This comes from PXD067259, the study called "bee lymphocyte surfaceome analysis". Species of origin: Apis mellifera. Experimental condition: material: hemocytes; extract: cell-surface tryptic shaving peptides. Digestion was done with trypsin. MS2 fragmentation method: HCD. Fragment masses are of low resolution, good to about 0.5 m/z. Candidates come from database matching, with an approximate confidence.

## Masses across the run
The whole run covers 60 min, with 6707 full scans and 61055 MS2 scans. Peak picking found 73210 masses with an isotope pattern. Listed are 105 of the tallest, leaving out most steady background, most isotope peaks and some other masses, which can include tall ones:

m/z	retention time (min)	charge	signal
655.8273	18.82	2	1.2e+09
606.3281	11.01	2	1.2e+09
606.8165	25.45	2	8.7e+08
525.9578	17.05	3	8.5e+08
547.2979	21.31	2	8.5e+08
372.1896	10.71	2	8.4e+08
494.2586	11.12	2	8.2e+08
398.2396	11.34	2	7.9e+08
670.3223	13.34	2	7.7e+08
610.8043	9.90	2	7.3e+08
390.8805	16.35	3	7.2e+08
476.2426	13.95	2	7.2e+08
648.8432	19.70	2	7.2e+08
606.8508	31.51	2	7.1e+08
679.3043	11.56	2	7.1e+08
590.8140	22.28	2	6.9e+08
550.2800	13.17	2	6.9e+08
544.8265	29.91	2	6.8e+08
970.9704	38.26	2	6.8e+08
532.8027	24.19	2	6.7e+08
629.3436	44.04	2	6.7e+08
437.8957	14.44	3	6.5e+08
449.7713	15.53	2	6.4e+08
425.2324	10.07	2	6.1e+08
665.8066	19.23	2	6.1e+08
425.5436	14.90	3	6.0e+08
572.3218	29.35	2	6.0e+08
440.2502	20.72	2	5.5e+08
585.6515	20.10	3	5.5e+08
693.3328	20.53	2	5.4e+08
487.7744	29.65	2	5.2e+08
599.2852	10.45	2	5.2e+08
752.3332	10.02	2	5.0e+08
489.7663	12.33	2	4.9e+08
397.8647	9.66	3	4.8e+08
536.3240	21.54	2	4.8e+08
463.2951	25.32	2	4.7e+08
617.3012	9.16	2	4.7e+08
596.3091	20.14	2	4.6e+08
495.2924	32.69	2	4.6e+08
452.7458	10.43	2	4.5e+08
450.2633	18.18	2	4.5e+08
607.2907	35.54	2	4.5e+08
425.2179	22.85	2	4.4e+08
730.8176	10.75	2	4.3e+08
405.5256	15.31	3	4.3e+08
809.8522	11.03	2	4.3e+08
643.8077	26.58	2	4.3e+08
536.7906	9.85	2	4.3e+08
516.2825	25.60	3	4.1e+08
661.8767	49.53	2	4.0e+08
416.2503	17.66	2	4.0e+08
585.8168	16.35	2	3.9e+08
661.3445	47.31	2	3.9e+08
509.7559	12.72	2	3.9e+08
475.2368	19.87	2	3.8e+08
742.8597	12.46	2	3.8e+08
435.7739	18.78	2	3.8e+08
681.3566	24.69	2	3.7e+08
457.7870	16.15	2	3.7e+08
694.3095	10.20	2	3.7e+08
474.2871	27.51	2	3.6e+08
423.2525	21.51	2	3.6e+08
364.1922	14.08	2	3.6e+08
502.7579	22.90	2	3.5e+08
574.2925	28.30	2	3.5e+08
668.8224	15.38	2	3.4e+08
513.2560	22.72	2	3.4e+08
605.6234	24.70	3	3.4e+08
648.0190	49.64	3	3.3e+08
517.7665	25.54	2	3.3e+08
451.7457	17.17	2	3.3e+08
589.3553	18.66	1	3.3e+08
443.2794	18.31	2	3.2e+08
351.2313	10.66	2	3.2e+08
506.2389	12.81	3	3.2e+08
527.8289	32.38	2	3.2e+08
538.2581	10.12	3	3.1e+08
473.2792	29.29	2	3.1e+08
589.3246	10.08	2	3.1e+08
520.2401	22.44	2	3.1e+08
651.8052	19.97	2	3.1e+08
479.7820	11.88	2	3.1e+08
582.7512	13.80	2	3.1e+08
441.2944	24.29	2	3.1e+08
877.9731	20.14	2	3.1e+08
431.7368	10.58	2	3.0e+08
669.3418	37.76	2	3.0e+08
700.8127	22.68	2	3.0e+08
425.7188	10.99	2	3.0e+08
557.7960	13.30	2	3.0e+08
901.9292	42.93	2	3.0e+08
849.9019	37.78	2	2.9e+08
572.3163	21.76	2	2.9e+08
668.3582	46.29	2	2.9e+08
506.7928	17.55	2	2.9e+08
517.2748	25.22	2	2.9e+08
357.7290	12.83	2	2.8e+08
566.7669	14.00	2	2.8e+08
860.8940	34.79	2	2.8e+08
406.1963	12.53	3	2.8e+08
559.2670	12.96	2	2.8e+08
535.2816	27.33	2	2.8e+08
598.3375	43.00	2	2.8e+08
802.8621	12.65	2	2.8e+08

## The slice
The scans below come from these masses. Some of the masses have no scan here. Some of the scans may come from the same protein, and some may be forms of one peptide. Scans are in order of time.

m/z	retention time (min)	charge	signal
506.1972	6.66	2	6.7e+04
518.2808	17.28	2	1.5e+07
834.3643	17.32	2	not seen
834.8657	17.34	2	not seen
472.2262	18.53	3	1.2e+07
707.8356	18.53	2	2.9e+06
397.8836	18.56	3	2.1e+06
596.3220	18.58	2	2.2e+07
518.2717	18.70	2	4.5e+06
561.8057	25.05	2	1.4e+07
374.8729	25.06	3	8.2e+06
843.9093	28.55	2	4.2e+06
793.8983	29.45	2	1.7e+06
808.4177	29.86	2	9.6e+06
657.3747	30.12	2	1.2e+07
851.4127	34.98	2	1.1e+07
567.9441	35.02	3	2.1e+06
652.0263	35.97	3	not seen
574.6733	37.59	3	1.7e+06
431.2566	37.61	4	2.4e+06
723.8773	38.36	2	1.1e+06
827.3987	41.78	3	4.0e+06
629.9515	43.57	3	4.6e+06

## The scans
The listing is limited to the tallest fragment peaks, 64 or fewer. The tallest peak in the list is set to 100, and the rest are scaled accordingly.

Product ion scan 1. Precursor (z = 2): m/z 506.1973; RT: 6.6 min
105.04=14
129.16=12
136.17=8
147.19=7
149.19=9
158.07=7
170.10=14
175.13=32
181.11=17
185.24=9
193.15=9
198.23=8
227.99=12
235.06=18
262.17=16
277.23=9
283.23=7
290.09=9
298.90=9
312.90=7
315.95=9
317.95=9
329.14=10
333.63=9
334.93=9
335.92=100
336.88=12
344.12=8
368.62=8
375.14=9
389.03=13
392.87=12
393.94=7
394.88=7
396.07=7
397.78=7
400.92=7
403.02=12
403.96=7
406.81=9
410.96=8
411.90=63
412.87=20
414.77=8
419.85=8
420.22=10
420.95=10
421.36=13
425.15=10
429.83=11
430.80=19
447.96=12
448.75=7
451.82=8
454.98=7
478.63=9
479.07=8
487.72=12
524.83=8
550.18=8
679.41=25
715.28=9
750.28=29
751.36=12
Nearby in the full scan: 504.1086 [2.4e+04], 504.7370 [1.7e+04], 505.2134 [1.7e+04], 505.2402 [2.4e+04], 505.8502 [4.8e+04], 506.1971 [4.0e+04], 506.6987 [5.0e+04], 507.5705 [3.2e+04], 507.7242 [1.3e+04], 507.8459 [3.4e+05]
Interpretation: NM[Oxidation]AEEMDR
Probability correct: 99%
Source protein: Moesin/ezrin/radixin homolog 1 (LOC412799, A0A7M7LRJ2)
Fragment matches:
175.13,y1
750.28,y6
679.41,y5
262.17,b2
421.36,y3
751.36,y6 isotope
290.09,y2
550.18,y4
158.07,y1-NH3

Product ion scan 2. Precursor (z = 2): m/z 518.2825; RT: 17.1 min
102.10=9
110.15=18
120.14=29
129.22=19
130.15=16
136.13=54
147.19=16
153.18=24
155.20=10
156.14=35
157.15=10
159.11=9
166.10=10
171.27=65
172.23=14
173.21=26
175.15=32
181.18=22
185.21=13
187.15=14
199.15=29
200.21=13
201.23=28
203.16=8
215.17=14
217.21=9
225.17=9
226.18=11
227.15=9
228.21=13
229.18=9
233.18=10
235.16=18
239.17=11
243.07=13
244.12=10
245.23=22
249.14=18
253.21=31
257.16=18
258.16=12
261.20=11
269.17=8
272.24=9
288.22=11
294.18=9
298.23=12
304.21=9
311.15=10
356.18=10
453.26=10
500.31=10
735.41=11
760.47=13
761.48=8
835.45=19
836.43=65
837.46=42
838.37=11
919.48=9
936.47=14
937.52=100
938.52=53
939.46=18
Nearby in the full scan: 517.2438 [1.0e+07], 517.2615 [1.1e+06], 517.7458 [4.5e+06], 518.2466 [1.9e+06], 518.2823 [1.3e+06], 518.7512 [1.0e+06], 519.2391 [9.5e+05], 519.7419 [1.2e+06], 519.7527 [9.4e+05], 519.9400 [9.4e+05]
Interpretation: QNLINPVTH
Probability correct: 65%
Source protein: Lipid scramblase CLPTM1L (726579, A0A7M7G8P2), if the peptide is right
Fragment matches:
156.14,y1
110.15,immonium H
257.16,y2
215.17,a2
243.07,b2
226.18,b2-NH3
453.26,y4
356.18,y3 or b3
225.17,b2-H2O

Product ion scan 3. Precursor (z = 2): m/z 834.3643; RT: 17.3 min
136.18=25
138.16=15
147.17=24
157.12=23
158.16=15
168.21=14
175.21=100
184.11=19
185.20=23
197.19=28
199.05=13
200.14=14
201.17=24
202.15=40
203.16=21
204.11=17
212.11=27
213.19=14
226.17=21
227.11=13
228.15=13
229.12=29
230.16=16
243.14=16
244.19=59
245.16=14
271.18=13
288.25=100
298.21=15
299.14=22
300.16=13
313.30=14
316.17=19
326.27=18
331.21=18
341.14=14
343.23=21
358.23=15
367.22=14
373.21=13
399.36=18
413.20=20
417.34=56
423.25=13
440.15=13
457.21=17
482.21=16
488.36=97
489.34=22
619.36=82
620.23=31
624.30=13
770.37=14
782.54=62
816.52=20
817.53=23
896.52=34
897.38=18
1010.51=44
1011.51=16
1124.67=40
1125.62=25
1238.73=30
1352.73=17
Interpretation: SNNNNNNNYMAEIR
Probability correct: 99%
Source protein: Lipid scramblase CLPTM1L (726579, A0A7M7G8P2)
Fragment matches:
175.21,y1
288.25,y2 or a3
488.36,y4
619.36,y5
782.54,y6
417.34,y3
1010.51,y8
1124.67,y9
202.15,b2
896.52,y7
620.23,y5 isotope
1238.73,y10
1125.62,y9 isotope
136.18,immonium Y
185.20,b2-NH3
157.12,y1-H2O
299.14,b3-NH3
489.34,y4 isotope
413.20,b4-NH3
316.17,b3
184.11,b2-H2O
897.38,y7 isotope
399.36,y3-H2O
1352.73,y11
1011.51,y8 isotope
298.21,b3-H2O

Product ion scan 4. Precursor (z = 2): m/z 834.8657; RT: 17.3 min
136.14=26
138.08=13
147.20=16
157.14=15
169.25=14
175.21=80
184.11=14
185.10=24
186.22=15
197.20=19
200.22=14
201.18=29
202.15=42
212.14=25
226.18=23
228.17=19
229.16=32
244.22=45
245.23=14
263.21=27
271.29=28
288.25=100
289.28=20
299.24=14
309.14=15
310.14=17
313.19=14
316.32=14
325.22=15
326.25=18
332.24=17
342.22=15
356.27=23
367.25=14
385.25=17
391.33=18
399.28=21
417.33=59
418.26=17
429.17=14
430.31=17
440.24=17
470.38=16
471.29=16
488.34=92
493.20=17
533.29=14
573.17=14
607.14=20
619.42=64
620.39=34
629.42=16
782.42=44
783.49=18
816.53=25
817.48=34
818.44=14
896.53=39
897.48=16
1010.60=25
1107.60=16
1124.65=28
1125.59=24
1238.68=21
Interpretation: SNNNNNNNYMAEIR with an M+1 precursor
Probability correct: 99%
Source protein: Lipid scramblase CLPTM1L (726579, A0A7M7G8P2)
Fragment matches:
288.25,y2 or a3
488.34,y4
175.21,y1
619.42,y5
417.33,y3
782.42,y6
202.15,b2
896.53,y7
620.39,y5 isotope
271.29,y2-NH3
1124.65,y9
136.14,immonium Y
1010.60,y8
185.10,b2-NH3
1125.59,y9 isotope
1238.68,y10
399.28,y3-H2O
783.49,y6 isotope
418.26,y3 isotope
430.31,b4
1107.60,y9-NH3
897.48,y7 isotope
470.38,y4-H2O
157.14,y1-H2O
184.11,b2-H2O
299.24,b3-NH3
316.32,b3

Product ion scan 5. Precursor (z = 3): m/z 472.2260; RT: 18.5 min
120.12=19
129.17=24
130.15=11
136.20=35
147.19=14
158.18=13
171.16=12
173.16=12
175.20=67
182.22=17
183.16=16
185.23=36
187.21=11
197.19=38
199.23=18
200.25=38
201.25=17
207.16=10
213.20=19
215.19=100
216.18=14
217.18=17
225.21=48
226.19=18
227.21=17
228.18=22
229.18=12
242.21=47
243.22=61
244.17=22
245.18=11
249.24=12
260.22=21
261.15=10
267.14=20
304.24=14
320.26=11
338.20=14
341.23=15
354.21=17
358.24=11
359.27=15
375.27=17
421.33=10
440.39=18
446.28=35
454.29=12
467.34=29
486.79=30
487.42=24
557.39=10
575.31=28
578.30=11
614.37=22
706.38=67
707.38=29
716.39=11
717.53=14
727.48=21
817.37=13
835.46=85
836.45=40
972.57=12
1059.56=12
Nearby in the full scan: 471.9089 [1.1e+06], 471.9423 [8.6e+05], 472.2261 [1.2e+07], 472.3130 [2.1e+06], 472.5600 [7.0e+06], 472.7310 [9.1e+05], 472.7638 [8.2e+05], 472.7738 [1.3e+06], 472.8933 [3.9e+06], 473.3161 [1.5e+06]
Interpretation: LELSHEMEAAER
Probability correct: 99%
Source protein: Moesin/ezrin/radixin homolog 1 (LOC412799, A0A7M7LRJ2)
Fragment matches:
215.19,a2
835.46,y7
175.20,y1
706.38,y6
243.22,b2
225.21,b2-H2O
836.45,y7 isotope
446.28,y4
486.79,y8²⁺
707.38,y6 isotope
575.31,y5
375.27,y3
304.24,y2
158.18,y1-NH3
1059.56,y9
972.57,y8
358.24,y3-NH3

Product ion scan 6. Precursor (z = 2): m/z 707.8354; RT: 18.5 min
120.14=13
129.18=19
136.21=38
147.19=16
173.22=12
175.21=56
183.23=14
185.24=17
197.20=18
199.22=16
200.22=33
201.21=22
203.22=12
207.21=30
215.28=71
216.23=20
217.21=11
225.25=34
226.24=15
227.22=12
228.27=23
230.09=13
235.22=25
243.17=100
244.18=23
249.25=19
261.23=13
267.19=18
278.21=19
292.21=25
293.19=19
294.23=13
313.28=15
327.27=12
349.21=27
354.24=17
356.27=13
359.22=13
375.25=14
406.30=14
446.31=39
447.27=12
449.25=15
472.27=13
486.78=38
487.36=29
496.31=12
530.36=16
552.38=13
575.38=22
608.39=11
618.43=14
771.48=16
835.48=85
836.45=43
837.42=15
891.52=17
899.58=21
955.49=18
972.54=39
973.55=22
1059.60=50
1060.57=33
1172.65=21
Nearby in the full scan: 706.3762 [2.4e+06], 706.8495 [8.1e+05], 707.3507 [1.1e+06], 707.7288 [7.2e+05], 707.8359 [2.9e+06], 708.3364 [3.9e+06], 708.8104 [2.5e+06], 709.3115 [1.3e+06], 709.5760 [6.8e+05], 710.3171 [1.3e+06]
The same neutral mass as scan 5, in a different charge state and at about the same time. The peaks in common include that scan's y1, y3, y4, y5, y7, y8, y8²⁺ and y9.
Interpretation: LELSHEMEAAER
Probability correct: 99%
Source protein: Moesin/ezrin/radixin homolog 1 (LOC412799, A0A7M7LRJ2)
Fragment matches:
243.17,b2
835.48,y7
215.28,a2
175.21,y1
1059.60,y9
836.45,y7 isotope
446.31,y4
972.54,y8
486.78,y8²⁺
225.25,b2-H2O
1060.57,y9 isotope
973.55,y8 isotope
575.38,y5
1172.65,y10
955.49,y8-NH3
530.36,y9²⁺
375.25,y3
552.38,a5
356.27,b3
447.27,y4 isotope

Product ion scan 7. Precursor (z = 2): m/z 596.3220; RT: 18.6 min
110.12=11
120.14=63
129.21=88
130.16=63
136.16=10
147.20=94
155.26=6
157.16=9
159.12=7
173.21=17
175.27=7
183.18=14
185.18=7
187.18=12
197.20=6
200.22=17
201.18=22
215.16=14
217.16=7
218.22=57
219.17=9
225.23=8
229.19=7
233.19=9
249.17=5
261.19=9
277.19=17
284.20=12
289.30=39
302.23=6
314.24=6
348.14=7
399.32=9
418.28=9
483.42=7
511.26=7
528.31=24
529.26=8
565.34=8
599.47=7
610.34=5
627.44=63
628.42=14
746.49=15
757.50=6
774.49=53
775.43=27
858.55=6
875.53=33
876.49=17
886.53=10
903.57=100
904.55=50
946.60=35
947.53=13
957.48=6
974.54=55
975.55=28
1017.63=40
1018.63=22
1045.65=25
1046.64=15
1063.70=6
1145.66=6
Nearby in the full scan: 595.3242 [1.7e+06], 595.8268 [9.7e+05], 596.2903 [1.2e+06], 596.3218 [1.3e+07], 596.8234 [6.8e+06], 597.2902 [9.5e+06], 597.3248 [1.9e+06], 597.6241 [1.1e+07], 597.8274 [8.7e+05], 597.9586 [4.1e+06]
Interpretation: RLEEVFEAAK
Probability correct: 99%
Source protein: Moesin/ezrin/radixin homolog 1 (LOC412799, A0A7M7LRJ2)
Fragment matches:
903.57,b7
147.20,y1
129.21,a1
627.44,b5
120.14,immonium F
218.22,y2
974.54,b8
774.49,b6
904.55,b7 isotope
289.30,y3
975.55,b8 isotope
1045.65,b9
528.31,b4
201.18,y2-NH3
200.22,y2-H2O
1046.64,b9 isotope
746.49,a6
628.42,b5 isotope
886.53,b7-NH3
399.32,b3
418.28,y4
529.26,b4 isotope
565.34,y5
511.26,b4-NH3
599.47,a5
757.50,b6-NH3
957.48,b8-NH3
314.24,b5²⁺
610.34,b5-NH3

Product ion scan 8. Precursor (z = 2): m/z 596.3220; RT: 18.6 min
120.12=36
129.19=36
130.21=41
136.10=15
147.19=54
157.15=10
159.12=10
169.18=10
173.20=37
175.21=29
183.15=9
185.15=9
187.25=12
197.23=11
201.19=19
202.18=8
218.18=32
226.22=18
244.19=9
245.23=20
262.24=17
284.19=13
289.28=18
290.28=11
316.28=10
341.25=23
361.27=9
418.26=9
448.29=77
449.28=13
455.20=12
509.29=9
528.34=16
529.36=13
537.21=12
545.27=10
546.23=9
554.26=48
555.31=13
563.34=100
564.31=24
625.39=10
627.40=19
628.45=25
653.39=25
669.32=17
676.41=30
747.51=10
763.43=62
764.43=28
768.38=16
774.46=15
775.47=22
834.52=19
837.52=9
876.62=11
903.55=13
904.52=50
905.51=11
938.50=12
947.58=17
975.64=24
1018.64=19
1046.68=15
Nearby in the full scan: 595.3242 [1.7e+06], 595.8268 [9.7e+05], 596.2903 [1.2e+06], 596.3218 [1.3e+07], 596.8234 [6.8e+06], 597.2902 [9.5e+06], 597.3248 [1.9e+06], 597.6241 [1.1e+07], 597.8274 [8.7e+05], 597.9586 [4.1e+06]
Same precursor as scan 7 and at about the same time. Recurring here: that scan's b4, b5, b6, b7, y1, y2, y3 and y4.
Interpretation: RLEEVFEAAK
Probability correct: 99%
Source protein: Moesin/ezrin/radixin homolog 1 (LOC412799, A0A7M7LRJ2)
Fragment matches:
147.19,y1
129.19,a1
120.12,immonium F
218.18,y2
775.47,y7-H2O
201.19,y2-NH3
627.40,b5
289.28,y3
528.34,b4
774.46,b6
903.55,b7
418.26,y4

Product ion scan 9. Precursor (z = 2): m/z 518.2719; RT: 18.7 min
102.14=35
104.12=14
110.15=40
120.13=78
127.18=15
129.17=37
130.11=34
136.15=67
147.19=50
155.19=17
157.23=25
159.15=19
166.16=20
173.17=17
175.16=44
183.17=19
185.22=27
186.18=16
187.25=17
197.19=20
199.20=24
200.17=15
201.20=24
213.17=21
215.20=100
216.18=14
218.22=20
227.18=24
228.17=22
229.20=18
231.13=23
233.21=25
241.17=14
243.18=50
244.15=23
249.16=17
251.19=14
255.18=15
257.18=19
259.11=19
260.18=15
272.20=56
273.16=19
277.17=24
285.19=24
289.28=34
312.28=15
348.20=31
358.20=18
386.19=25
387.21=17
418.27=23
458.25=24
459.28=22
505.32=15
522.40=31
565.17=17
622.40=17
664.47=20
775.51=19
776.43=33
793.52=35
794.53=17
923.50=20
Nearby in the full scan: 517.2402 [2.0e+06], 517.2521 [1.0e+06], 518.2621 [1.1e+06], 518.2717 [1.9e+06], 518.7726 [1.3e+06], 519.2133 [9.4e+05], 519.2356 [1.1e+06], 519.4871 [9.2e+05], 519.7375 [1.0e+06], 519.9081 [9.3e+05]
Compared with scan 7, this peptide measures about 156.10 Da lighter. Recurring here: that scan's y1, y2, y3, y4 and y5. Moved by the same mass: that scan's b3 to 243.18 (b2 here).
Interpretation: LEEVFEAAK
Probability correct: 99%
Source protein: Moesin/ezrin/radixin homolog 1 (LOC412799, A0A7M7LRJ2)
Fragment matches:
215.20,a2
120.13,immonium F
243.18,b2
147.19,y1
129.17,y1-H2O
793.52,y7
289.28,y3
418.27,y4
218.22,y2
664.47,y6
775.51,y7-H2O
565.17,y5
794.53,y7 isotope

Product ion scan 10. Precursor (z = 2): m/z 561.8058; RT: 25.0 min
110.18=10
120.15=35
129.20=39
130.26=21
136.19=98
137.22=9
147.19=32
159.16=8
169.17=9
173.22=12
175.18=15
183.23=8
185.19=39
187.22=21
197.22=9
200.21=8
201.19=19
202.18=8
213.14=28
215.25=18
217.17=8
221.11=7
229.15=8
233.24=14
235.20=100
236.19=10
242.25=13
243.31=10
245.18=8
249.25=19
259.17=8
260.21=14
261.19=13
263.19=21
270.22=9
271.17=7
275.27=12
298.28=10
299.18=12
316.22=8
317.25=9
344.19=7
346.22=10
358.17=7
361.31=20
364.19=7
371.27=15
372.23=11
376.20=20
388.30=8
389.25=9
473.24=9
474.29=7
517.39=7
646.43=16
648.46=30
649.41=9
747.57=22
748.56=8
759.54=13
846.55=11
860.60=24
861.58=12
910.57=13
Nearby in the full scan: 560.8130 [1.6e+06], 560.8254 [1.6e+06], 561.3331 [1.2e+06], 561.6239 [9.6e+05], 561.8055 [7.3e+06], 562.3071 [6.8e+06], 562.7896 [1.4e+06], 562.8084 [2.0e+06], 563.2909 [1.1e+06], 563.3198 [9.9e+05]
Interpretation: DPYVSSITIK
Probability correct: 98%
Source protein: Lipid scramblase CLPTM1L (726579, A0A7M7G8P2)
Fragment matches:
136.19,immonium Y
129.20,y1-H2O
185.19,a2
147.19,y1
648.46,y6
213.14,b2
747.57,y7
376.20,b3
361.31,y3
260.21,y2
910.57,y8
242.25,y2-H2O
748.56,y7 isotope
344.19,y3-NH3
358.17,b3-H2O

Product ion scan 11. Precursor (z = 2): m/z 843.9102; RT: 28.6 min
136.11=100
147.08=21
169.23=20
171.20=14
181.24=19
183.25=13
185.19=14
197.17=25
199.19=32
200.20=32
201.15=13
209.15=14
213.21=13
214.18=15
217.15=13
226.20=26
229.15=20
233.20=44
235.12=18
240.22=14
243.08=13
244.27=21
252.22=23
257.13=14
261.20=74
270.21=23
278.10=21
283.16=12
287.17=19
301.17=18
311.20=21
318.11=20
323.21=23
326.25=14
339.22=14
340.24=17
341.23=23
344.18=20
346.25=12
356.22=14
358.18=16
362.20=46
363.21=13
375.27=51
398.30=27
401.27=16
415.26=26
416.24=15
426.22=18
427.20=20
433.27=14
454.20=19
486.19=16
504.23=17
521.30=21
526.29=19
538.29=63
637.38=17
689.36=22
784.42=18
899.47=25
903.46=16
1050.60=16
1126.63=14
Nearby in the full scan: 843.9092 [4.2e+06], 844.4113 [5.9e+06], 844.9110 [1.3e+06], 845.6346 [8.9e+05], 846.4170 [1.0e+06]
Interpretation: YPTAQQVDFVYNNK
Probability correct: 99%
Source protein: Lipid scramblase CLPTM1L (726579, A0A7M7G8P2)
Fragment matches:
261.20,y2 or b2
538.29,y4
375.27,y3
362.20,b3
233.20,a2
415.26,b4-H2O
899.47,y7
689.36,b6
521.30,y4-NH3
147.08,y1
344.18,b3-H2O
784.42,y6
637.38,y5
358.18,y3-NH3
1050.60,b9
903.46,b8
1126.63,y9
433.27,b4
363.21,b3 isotope
243.08,b2-H2O

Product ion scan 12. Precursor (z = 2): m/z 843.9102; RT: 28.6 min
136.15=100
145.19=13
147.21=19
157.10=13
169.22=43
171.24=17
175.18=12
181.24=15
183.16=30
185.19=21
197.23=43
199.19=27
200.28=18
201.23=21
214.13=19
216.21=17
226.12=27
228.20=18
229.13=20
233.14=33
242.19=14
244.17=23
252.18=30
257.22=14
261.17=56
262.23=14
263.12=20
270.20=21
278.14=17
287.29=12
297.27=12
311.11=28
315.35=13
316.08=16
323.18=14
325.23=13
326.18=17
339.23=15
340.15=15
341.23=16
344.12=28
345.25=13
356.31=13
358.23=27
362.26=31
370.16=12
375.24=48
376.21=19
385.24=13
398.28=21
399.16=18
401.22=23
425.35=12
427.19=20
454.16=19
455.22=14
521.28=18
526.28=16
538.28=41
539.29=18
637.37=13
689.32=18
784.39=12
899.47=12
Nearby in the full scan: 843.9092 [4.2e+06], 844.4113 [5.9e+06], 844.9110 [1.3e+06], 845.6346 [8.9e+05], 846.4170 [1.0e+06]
Same precursor as scan 11 and at about the same time. The peaks in common include that scan's b3, b6, y1, y3, y4, y5, y6 and y7.
Interpretation: YPTAQQVDFVYNNK
Probability correct: 99%
Source protein: Lipid scramblase CLPTM1L (726579, A0A7M7G8P2)
Fragment matches:
261.17,y2 or b2
375.24,y3
538.28,y4
233.14,a2
362.26,b3
344.12,b3-H2O
358.23,y3-NH3
244.17,y2-NH3 or b2-NH3
147.21,y1
521.28,y4-NH3
539.29,y4 isotope
689.32,b6
637.37,y5
899.47,y7
784.39,y6

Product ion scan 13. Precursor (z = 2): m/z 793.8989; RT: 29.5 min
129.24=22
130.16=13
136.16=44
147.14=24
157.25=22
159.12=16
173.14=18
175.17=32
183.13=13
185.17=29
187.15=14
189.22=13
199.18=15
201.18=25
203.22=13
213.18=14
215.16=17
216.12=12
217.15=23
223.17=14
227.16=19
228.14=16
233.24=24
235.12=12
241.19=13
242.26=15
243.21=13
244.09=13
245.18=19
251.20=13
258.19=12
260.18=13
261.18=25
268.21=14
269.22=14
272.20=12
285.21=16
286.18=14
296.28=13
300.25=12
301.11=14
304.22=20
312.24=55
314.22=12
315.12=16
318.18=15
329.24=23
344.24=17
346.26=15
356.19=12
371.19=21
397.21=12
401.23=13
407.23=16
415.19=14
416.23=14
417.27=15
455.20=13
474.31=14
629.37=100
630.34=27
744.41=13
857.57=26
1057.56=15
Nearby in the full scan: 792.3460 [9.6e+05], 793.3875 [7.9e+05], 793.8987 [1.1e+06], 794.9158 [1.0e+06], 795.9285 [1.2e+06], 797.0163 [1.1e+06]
Interpretation: LATDESIIDPVEER
Probability correct: 99%
Source protein: Moesin/ezrin/radixin homolog 1 (LOC412799, A0A7M7LRJ2)
Fragment matches:
629.37,y5
175.17,y1
185.17,b2
630.34,y5 isotope
857.57,y7
157.25,a2 or y1-H2O
304.22,y2
1057.56,y9
416.23,y3-NH3
415.19,y3-H2O
268.21,b3-H2O
744.41,y6
401.23,b4
258.19,a3

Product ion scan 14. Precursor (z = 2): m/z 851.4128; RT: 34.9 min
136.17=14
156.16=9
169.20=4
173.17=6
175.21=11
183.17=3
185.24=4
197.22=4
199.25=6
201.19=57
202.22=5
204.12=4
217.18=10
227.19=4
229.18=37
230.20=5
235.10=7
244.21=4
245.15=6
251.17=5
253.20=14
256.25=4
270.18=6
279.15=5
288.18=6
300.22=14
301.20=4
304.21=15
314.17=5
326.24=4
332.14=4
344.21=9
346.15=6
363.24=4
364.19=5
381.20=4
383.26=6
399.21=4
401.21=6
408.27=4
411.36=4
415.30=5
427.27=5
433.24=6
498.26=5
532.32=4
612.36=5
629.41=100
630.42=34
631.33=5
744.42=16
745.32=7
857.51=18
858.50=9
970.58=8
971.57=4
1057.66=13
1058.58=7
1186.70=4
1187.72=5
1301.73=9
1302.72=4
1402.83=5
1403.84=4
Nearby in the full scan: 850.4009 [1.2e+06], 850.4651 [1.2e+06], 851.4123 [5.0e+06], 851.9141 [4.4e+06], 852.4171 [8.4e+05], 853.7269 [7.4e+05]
Relative to scan 13, this peptide measures about 115.03 Da heavier. The peaks in common include scan 13's y1, y2, y5, y6, y7 and y9. Moved by the same mass: scan 13's b2 to 300.22 (b3 here).
Interpretation: DLATDESIIDPVEER
Probability correct: 99%
Source protein: Moesin/ezrin/radixin homolog 1 (LOC412799, A0A7M7LRJ2)
Fragment matches:
629.41,y5
201.19,a2
229.18,b2
630.42,y5 isotope
857.51,y7
744.42,y6
304.21,y2
300.22,b3
1057.66,y9
175.21,y1
858.50,y7 isotope
1301.73,y11
970.58,y8
745.32,y6 isotope
1058.58,y9 isotope
401.21,b4
433.24,y3
383.26,b4-H2O
1402.83,y12
612.36,y5-NH3
415.30,y3-H2O
498.26,b5-H2O
1186.70,y10
971.57,y8 isotope
1302.72,y11 isotope
1403.84,y12 isotope
532.32,y4

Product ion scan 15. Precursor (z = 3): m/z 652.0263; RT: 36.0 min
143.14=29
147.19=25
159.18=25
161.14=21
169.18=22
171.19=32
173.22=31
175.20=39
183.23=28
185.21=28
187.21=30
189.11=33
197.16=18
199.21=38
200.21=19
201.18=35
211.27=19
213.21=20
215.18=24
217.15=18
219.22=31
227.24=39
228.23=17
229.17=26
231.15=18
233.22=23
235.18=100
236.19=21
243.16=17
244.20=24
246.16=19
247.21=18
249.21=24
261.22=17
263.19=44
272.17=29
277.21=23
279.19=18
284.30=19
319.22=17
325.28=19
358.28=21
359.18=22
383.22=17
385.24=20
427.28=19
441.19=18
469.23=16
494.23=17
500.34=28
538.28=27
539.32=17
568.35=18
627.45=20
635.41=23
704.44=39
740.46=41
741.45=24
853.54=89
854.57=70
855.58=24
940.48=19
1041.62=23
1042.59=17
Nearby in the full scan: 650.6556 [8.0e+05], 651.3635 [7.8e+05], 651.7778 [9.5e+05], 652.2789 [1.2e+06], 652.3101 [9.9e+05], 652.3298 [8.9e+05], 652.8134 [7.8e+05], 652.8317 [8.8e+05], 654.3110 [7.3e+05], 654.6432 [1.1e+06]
Interpretation: no reliable match

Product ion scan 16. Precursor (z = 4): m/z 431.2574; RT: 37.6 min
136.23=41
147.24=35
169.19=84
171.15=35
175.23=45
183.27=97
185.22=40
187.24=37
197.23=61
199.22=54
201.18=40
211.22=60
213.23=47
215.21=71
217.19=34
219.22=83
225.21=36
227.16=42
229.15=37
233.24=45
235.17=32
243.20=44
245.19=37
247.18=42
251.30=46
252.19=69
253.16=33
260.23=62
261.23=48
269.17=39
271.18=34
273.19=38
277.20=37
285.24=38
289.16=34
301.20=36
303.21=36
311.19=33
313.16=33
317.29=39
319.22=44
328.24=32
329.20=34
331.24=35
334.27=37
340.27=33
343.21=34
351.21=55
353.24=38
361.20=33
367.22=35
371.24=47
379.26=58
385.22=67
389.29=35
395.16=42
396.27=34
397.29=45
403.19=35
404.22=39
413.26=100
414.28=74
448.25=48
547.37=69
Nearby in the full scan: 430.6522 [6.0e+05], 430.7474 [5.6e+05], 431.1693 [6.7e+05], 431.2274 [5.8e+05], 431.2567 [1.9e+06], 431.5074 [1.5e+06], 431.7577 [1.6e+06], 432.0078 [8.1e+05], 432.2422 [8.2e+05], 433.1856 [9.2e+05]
Interpretation: LPVHNVPIELVNHLK
Probability correct: 95%
Source protein: Lipid scramblase CLPTM1L (726579, A0A7M7G8P2)
Fragment matches:
260.23,y2
211.22,b2
379.26,b7²⁺ or y3-H2O
397.29,y3
147.24,y1

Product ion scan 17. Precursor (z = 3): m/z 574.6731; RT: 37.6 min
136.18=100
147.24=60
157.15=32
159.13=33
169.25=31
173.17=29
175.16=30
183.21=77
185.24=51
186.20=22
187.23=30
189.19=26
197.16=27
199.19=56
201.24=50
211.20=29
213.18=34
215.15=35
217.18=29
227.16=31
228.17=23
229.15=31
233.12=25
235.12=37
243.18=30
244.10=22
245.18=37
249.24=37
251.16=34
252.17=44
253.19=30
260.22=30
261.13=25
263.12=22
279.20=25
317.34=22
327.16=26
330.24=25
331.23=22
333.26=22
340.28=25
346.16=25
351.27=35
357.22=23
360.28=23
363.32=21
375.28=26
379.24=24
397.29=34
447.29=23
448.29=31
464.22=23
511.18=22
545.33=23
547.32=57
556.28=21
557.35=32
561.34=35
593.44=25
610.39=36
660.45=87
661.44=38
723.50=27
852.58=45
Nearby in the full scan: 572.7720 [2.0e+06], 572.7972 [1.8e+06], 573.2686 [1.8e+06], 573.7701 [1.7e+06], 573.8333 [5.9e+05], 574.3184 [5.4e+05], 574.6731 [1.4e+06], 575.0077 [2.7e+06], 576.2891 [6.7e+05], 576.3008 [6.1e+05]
Same neutral mass as scan 16, in a different charge state and at about the same time. The peaks in common include scan 16's b2, y1, y2 and y3.
Interpretation: LPVHNVPIELVNHLK
Probability correct: 99%
Source protein: Lipid scramblase CLPTM1L (726579, A0A7M7G8P2)
Fragment matches:
660.45,b6
183.21,a2
147.24,y1
852.58,y7
661.44,b6 isotope
610.39,y5
561.34,b5
397.29,y3
260.22,y2
243.18,y2-NH3
211.20,b2
723.50,y6
379.24,b7²⁺ or y3-H2O
447.29,b4

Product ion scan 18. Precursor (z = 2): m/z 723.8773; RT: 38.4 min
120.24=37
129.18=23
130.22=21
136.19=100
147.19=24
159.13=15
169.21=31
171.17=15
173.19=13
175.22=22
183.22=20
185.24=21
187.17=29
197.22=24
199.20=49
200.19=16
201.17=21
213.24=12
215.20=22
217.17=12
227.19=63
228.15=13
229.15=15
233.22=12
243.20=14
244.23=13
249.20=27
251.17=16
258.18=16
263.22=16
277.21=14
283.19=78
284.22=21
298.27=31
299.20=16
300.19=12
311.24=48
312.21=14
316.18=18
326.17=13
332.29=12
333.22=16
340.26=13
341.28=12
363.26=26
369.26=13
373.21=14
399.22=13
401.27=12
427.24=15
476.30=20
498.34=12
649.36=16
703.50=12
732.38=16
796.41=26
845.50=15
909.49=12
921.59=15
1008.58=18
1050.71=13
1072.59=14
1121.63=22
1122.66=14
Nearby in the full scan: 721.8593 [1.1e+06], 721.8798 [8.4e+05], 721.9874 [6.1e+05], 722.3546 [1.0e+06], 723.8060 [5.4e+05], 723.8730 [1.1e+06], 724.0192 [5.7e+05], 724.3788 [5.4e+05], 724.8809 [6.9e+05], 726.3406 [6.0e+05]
Interpretation: VPEAEAFNLLSEK
Probability correct: 99%
Source protein: Lipid scramblase CLPTM1L (726579, A0A7M7G8P2)
Fragment matches:
120.24,immonium F
298.27,a3
169.21,a2
363.26,y3
147.19,y1
197.22,b2
129.18,y1-H2O
1121.63,y10
476.30,y4
258.18,y2-H2O
921.59,y8
1122.66,y10 isotope
1050.71,y9
369.26,a4
326.17,b3
703.50,y6
498.34,a5

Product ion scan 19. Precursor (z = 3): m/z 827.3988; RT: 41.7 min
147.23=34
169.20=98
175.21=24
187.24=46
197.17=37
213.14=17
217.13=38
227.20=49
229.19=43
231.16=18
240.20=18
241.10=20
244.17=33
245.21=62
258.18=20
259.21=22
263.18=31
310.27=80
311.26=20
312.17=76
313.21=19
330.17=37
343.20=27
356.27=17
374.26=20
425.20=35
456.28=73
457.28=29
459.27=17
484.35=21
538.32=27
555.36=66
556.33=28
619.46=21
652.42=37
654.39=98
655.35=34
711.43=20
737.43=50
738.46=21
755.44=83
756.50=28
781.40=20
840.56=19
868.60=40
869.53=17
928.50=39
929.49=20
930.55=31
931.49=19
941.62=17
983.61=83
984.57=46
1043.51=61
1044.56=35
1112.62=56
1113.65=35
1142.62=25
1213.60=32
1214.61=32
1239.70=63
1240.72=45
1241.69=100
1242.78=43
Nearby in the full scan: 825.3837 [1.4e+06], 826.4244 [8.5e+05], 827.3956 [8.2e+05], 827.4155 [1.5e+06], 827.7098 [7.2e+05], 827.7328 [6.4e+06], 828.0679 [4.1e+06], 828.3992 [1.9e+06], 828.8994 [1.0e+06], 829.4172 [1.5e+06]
Interpretation: SRPDVVTIDEEPVDFENLDYK
Probability correct: 99%
Source protein: Lipid scramblase CLPTM1L (726579, A0A7M7G8P2)
Fragment matches:
1241.69,b11
654.39,b6
983.61,b9
755.44,b7
310.27,y2
456.28,b4
555.36,b5
1239.70,y10
1043.51,y8
1112.62,b10
737.43,b7-H2O
227.20,b2-NH3
984.57,b9 isotope
1240.72,y10 isotope
1242.78,b11 isotope
868.60,b8
928.50,y7
652.42,y5
425.20,y3
1113.65,b10 isotope
1044.56,y8 isotope
655.35,b6 isotope
147.23,y1
244.17,b2
457.28,b4 isotope
556.33,b5 isotope
756.50,b7 isotope
538.32,y4
1142.62,y9
781.40,y6
929.49,y7 isotope
840.56,a8
869.53,b8 isotope
213.14,y3²⁺

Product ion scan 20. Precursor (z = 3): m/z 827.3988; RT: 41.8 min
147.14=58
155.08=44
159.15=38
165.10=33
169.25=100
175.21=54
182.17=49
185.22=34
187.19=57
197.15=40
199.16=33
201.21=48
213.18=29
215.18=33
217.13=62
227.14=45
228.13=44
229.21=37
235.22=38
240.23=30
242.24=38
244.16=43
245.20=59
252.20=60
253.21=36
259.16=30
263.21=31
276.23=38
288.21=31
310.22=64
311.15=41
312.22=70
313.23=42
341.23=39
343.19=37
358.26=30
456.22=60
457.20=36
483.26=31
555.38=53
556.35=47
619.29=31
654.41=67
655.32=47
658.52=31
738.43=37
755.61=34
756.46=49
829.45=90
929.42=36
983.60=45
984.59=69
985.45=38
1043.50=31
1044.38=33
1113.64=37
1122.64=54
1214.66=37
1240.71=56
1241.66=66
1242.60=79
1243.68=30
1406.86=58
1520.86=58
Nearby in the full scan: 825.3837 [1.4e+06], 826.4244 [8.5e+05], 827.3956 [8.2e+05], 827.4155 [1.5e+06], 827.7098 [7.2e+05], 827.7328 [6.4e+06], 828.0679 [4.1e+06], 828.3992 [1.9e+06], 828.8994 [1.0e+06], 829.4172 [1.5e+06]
The same precursor as scan 19 and at about the same time. Recurring here: that scan's b5, b6, b9, b11, y1, y2, y3²⁺ and y8.
Interpretation: SRPDVVTIDEEPVDFENLDYK
Probability correct: 99%
Source protein: Lipid scramblase CLPTM1L (726579, A0A7M7G8P2)
Fragment matches:
654.41,b6
1241.66,b11
310.22,y2
456.22,b4
147.14,y1
555.38,b5
983.60,b9
244.16,b2
341.23,b3
1043.50,y8
213.18,y3²⁺

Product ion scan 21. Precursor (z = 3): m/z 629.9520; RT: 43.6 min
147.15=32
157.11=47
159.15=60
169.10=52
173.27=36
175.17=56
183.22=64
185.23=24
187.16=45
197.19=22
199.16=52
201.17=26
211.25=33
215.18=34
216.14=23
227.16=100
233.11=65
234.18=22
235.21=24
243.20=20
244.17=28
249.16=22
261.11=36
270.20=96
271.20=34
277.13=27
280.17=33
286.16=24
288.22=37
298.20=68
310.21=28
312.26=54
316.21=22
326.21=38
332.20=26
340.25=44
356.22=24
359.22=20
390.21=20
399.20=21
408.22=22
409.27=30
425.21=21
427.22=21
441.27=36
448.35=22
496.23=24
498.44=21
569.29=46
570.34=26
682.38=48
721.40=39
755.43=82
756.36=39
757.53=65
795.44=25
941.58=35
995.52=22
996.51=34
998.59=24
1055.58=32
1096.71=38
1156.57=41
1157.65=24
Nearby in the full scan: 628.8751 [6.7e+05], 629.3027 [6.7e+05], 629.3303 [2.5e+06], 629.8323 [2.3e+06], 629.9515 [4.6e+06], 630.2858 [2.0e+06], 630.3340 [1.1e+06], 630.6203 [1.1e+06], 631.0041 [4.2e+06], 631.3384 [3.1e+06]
Interpretation: EWESSITNWWQEHR
Probability correct: 99%
Source protein: Moesin/ezrin/radixin homolog 1 (LOC412799, A0A7M7LRJ2)
Fragment matches:
755.43,y5
298.20,b2-H2O
159.15,immonium W
175.17,y1
312.26,y2
157.11,y1-H2O
569.29,y4
1156.57,y8
756.36,y5 isotope
288.22,a2
441.27,y3
941.58,y6
1055.58,y7
310.21,b5²⁺
1157.65,y8 isotope
316.21,b2
408.22,b7-H2O²⁺
427.22,b3-H2O

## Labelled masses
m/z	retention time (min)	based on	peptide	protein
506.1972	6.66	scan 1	NM[Oxidation]AEEMDR	Moesin/ezrin/radixin homolog 1 (A0A7M7LRJ2)
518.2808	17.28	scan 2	QNLINPVTH (uncertain)	Lipid scramblase CLPTM1L (A0A7M7G8P2), if the peptide is right
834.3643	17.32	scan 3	SNNNNNNNYMAEIR	Lipid scramblase CLPTM1L (A0A7M7G8P2)
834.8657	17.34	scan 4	SNNNNNNNYMAEIR with an M+1 precursor	Lipid scramblase CLPTM1L (A0A7M7G8P2)
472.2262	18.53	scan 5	LELSHEMEAAER	Moesin/ezrin/radixin homolog 1 (A0A7M7LRJ2)
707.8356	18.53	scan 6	LELSHEMEAAER	Moesin/ezrin/radixin homolog 1 (A0A7M7LRJ2)
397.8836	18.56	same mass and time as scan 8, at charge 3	RLEEVFEAAK	Moesin/ezrin/radixin homolog 1 (A0A7M7LRJ2)
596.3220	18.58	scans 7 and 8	RLEEVFEAAK	Moesin/ezrin/radixin homolog 1 (A0A7M7LRJ2)
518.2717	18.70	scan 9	LEEVFEAAK	Moesin/ezrin/radixin homolog 1 (A0A7M7LRJ2)
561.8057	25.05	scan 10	DPYVSSITIK	Lipid scramblase CLPTM1L (A0A7M7G8P2)
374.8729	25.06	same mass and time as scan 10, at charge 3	DPYVSSITIK	Lipid scramblase CLPTM1L (A0A7M7G8P2)
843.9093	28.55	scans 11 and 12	YPTAQQVDFVYNNK	Lipid scramblase CLPTM1L (A0A7M7G8P2)
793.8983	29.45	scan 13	LATDESIIDPVEER	Moesin/ezrin/radixin homolog 1 (A0A7M7LRJ2)
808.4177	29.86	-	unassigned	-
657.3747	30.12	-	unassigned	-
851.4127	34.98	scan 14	DLATDESIIDPVEER	Moesin/ezrin/radixin homolog 1 (A0A7M7LRJ2)
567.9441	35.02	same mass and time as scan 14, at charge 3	DLATDESIIDPVEER	Moesin/ezrin/radixin homolog 1 (A0A7M7LRJ2)
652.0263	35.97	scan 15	unassigned	-
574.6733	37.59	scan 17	LPVHNVPIELVNHLK	Lipid scramblase CLPTM1L (A0A7M7G8P2)
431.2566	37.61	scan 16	LPVHNVPIELVNHLK	Lipid scramblase CLPTM1L (A0A7M7G8P2)
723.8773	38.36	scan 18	VPEAEAFNLLSEK	Lipid scramblase CLPTM1L (A0A7M7G8P2)
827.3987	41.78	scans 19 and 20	SRPDVVTIDEEPVDFENLDYK	Lipid scramblase CLPTM1L (A0A7M7G8P2)
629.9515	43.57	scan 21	EWESSITNWWQEHR	Moesin/ezrin/radixin homolog 1 (A0A7M7LRJ2)

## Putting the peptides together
- Scans 1, 5, 6, 7, 8, 9, 13, 14 and 21: 7 peptides of Moesin/ezrin/radixin homolog 1 (LOC412799, A0A7M7LRJ2). These scans cover residues 179-192, 358-365, 408-419, 449-458 and 501-515 of its 584 residues.
- Scans 3, 4, 10, 11, 12, 16, 17, 18, 19 and 20: 6 peptides of Lipid scramblase CLPTM1L (726579, A0A7M7G8P2). These scans cover residues 62-75, 123-132, 138-150, 182-196, 368-381 and 507-527 of its 530 residues. Scan 2 may belong here too.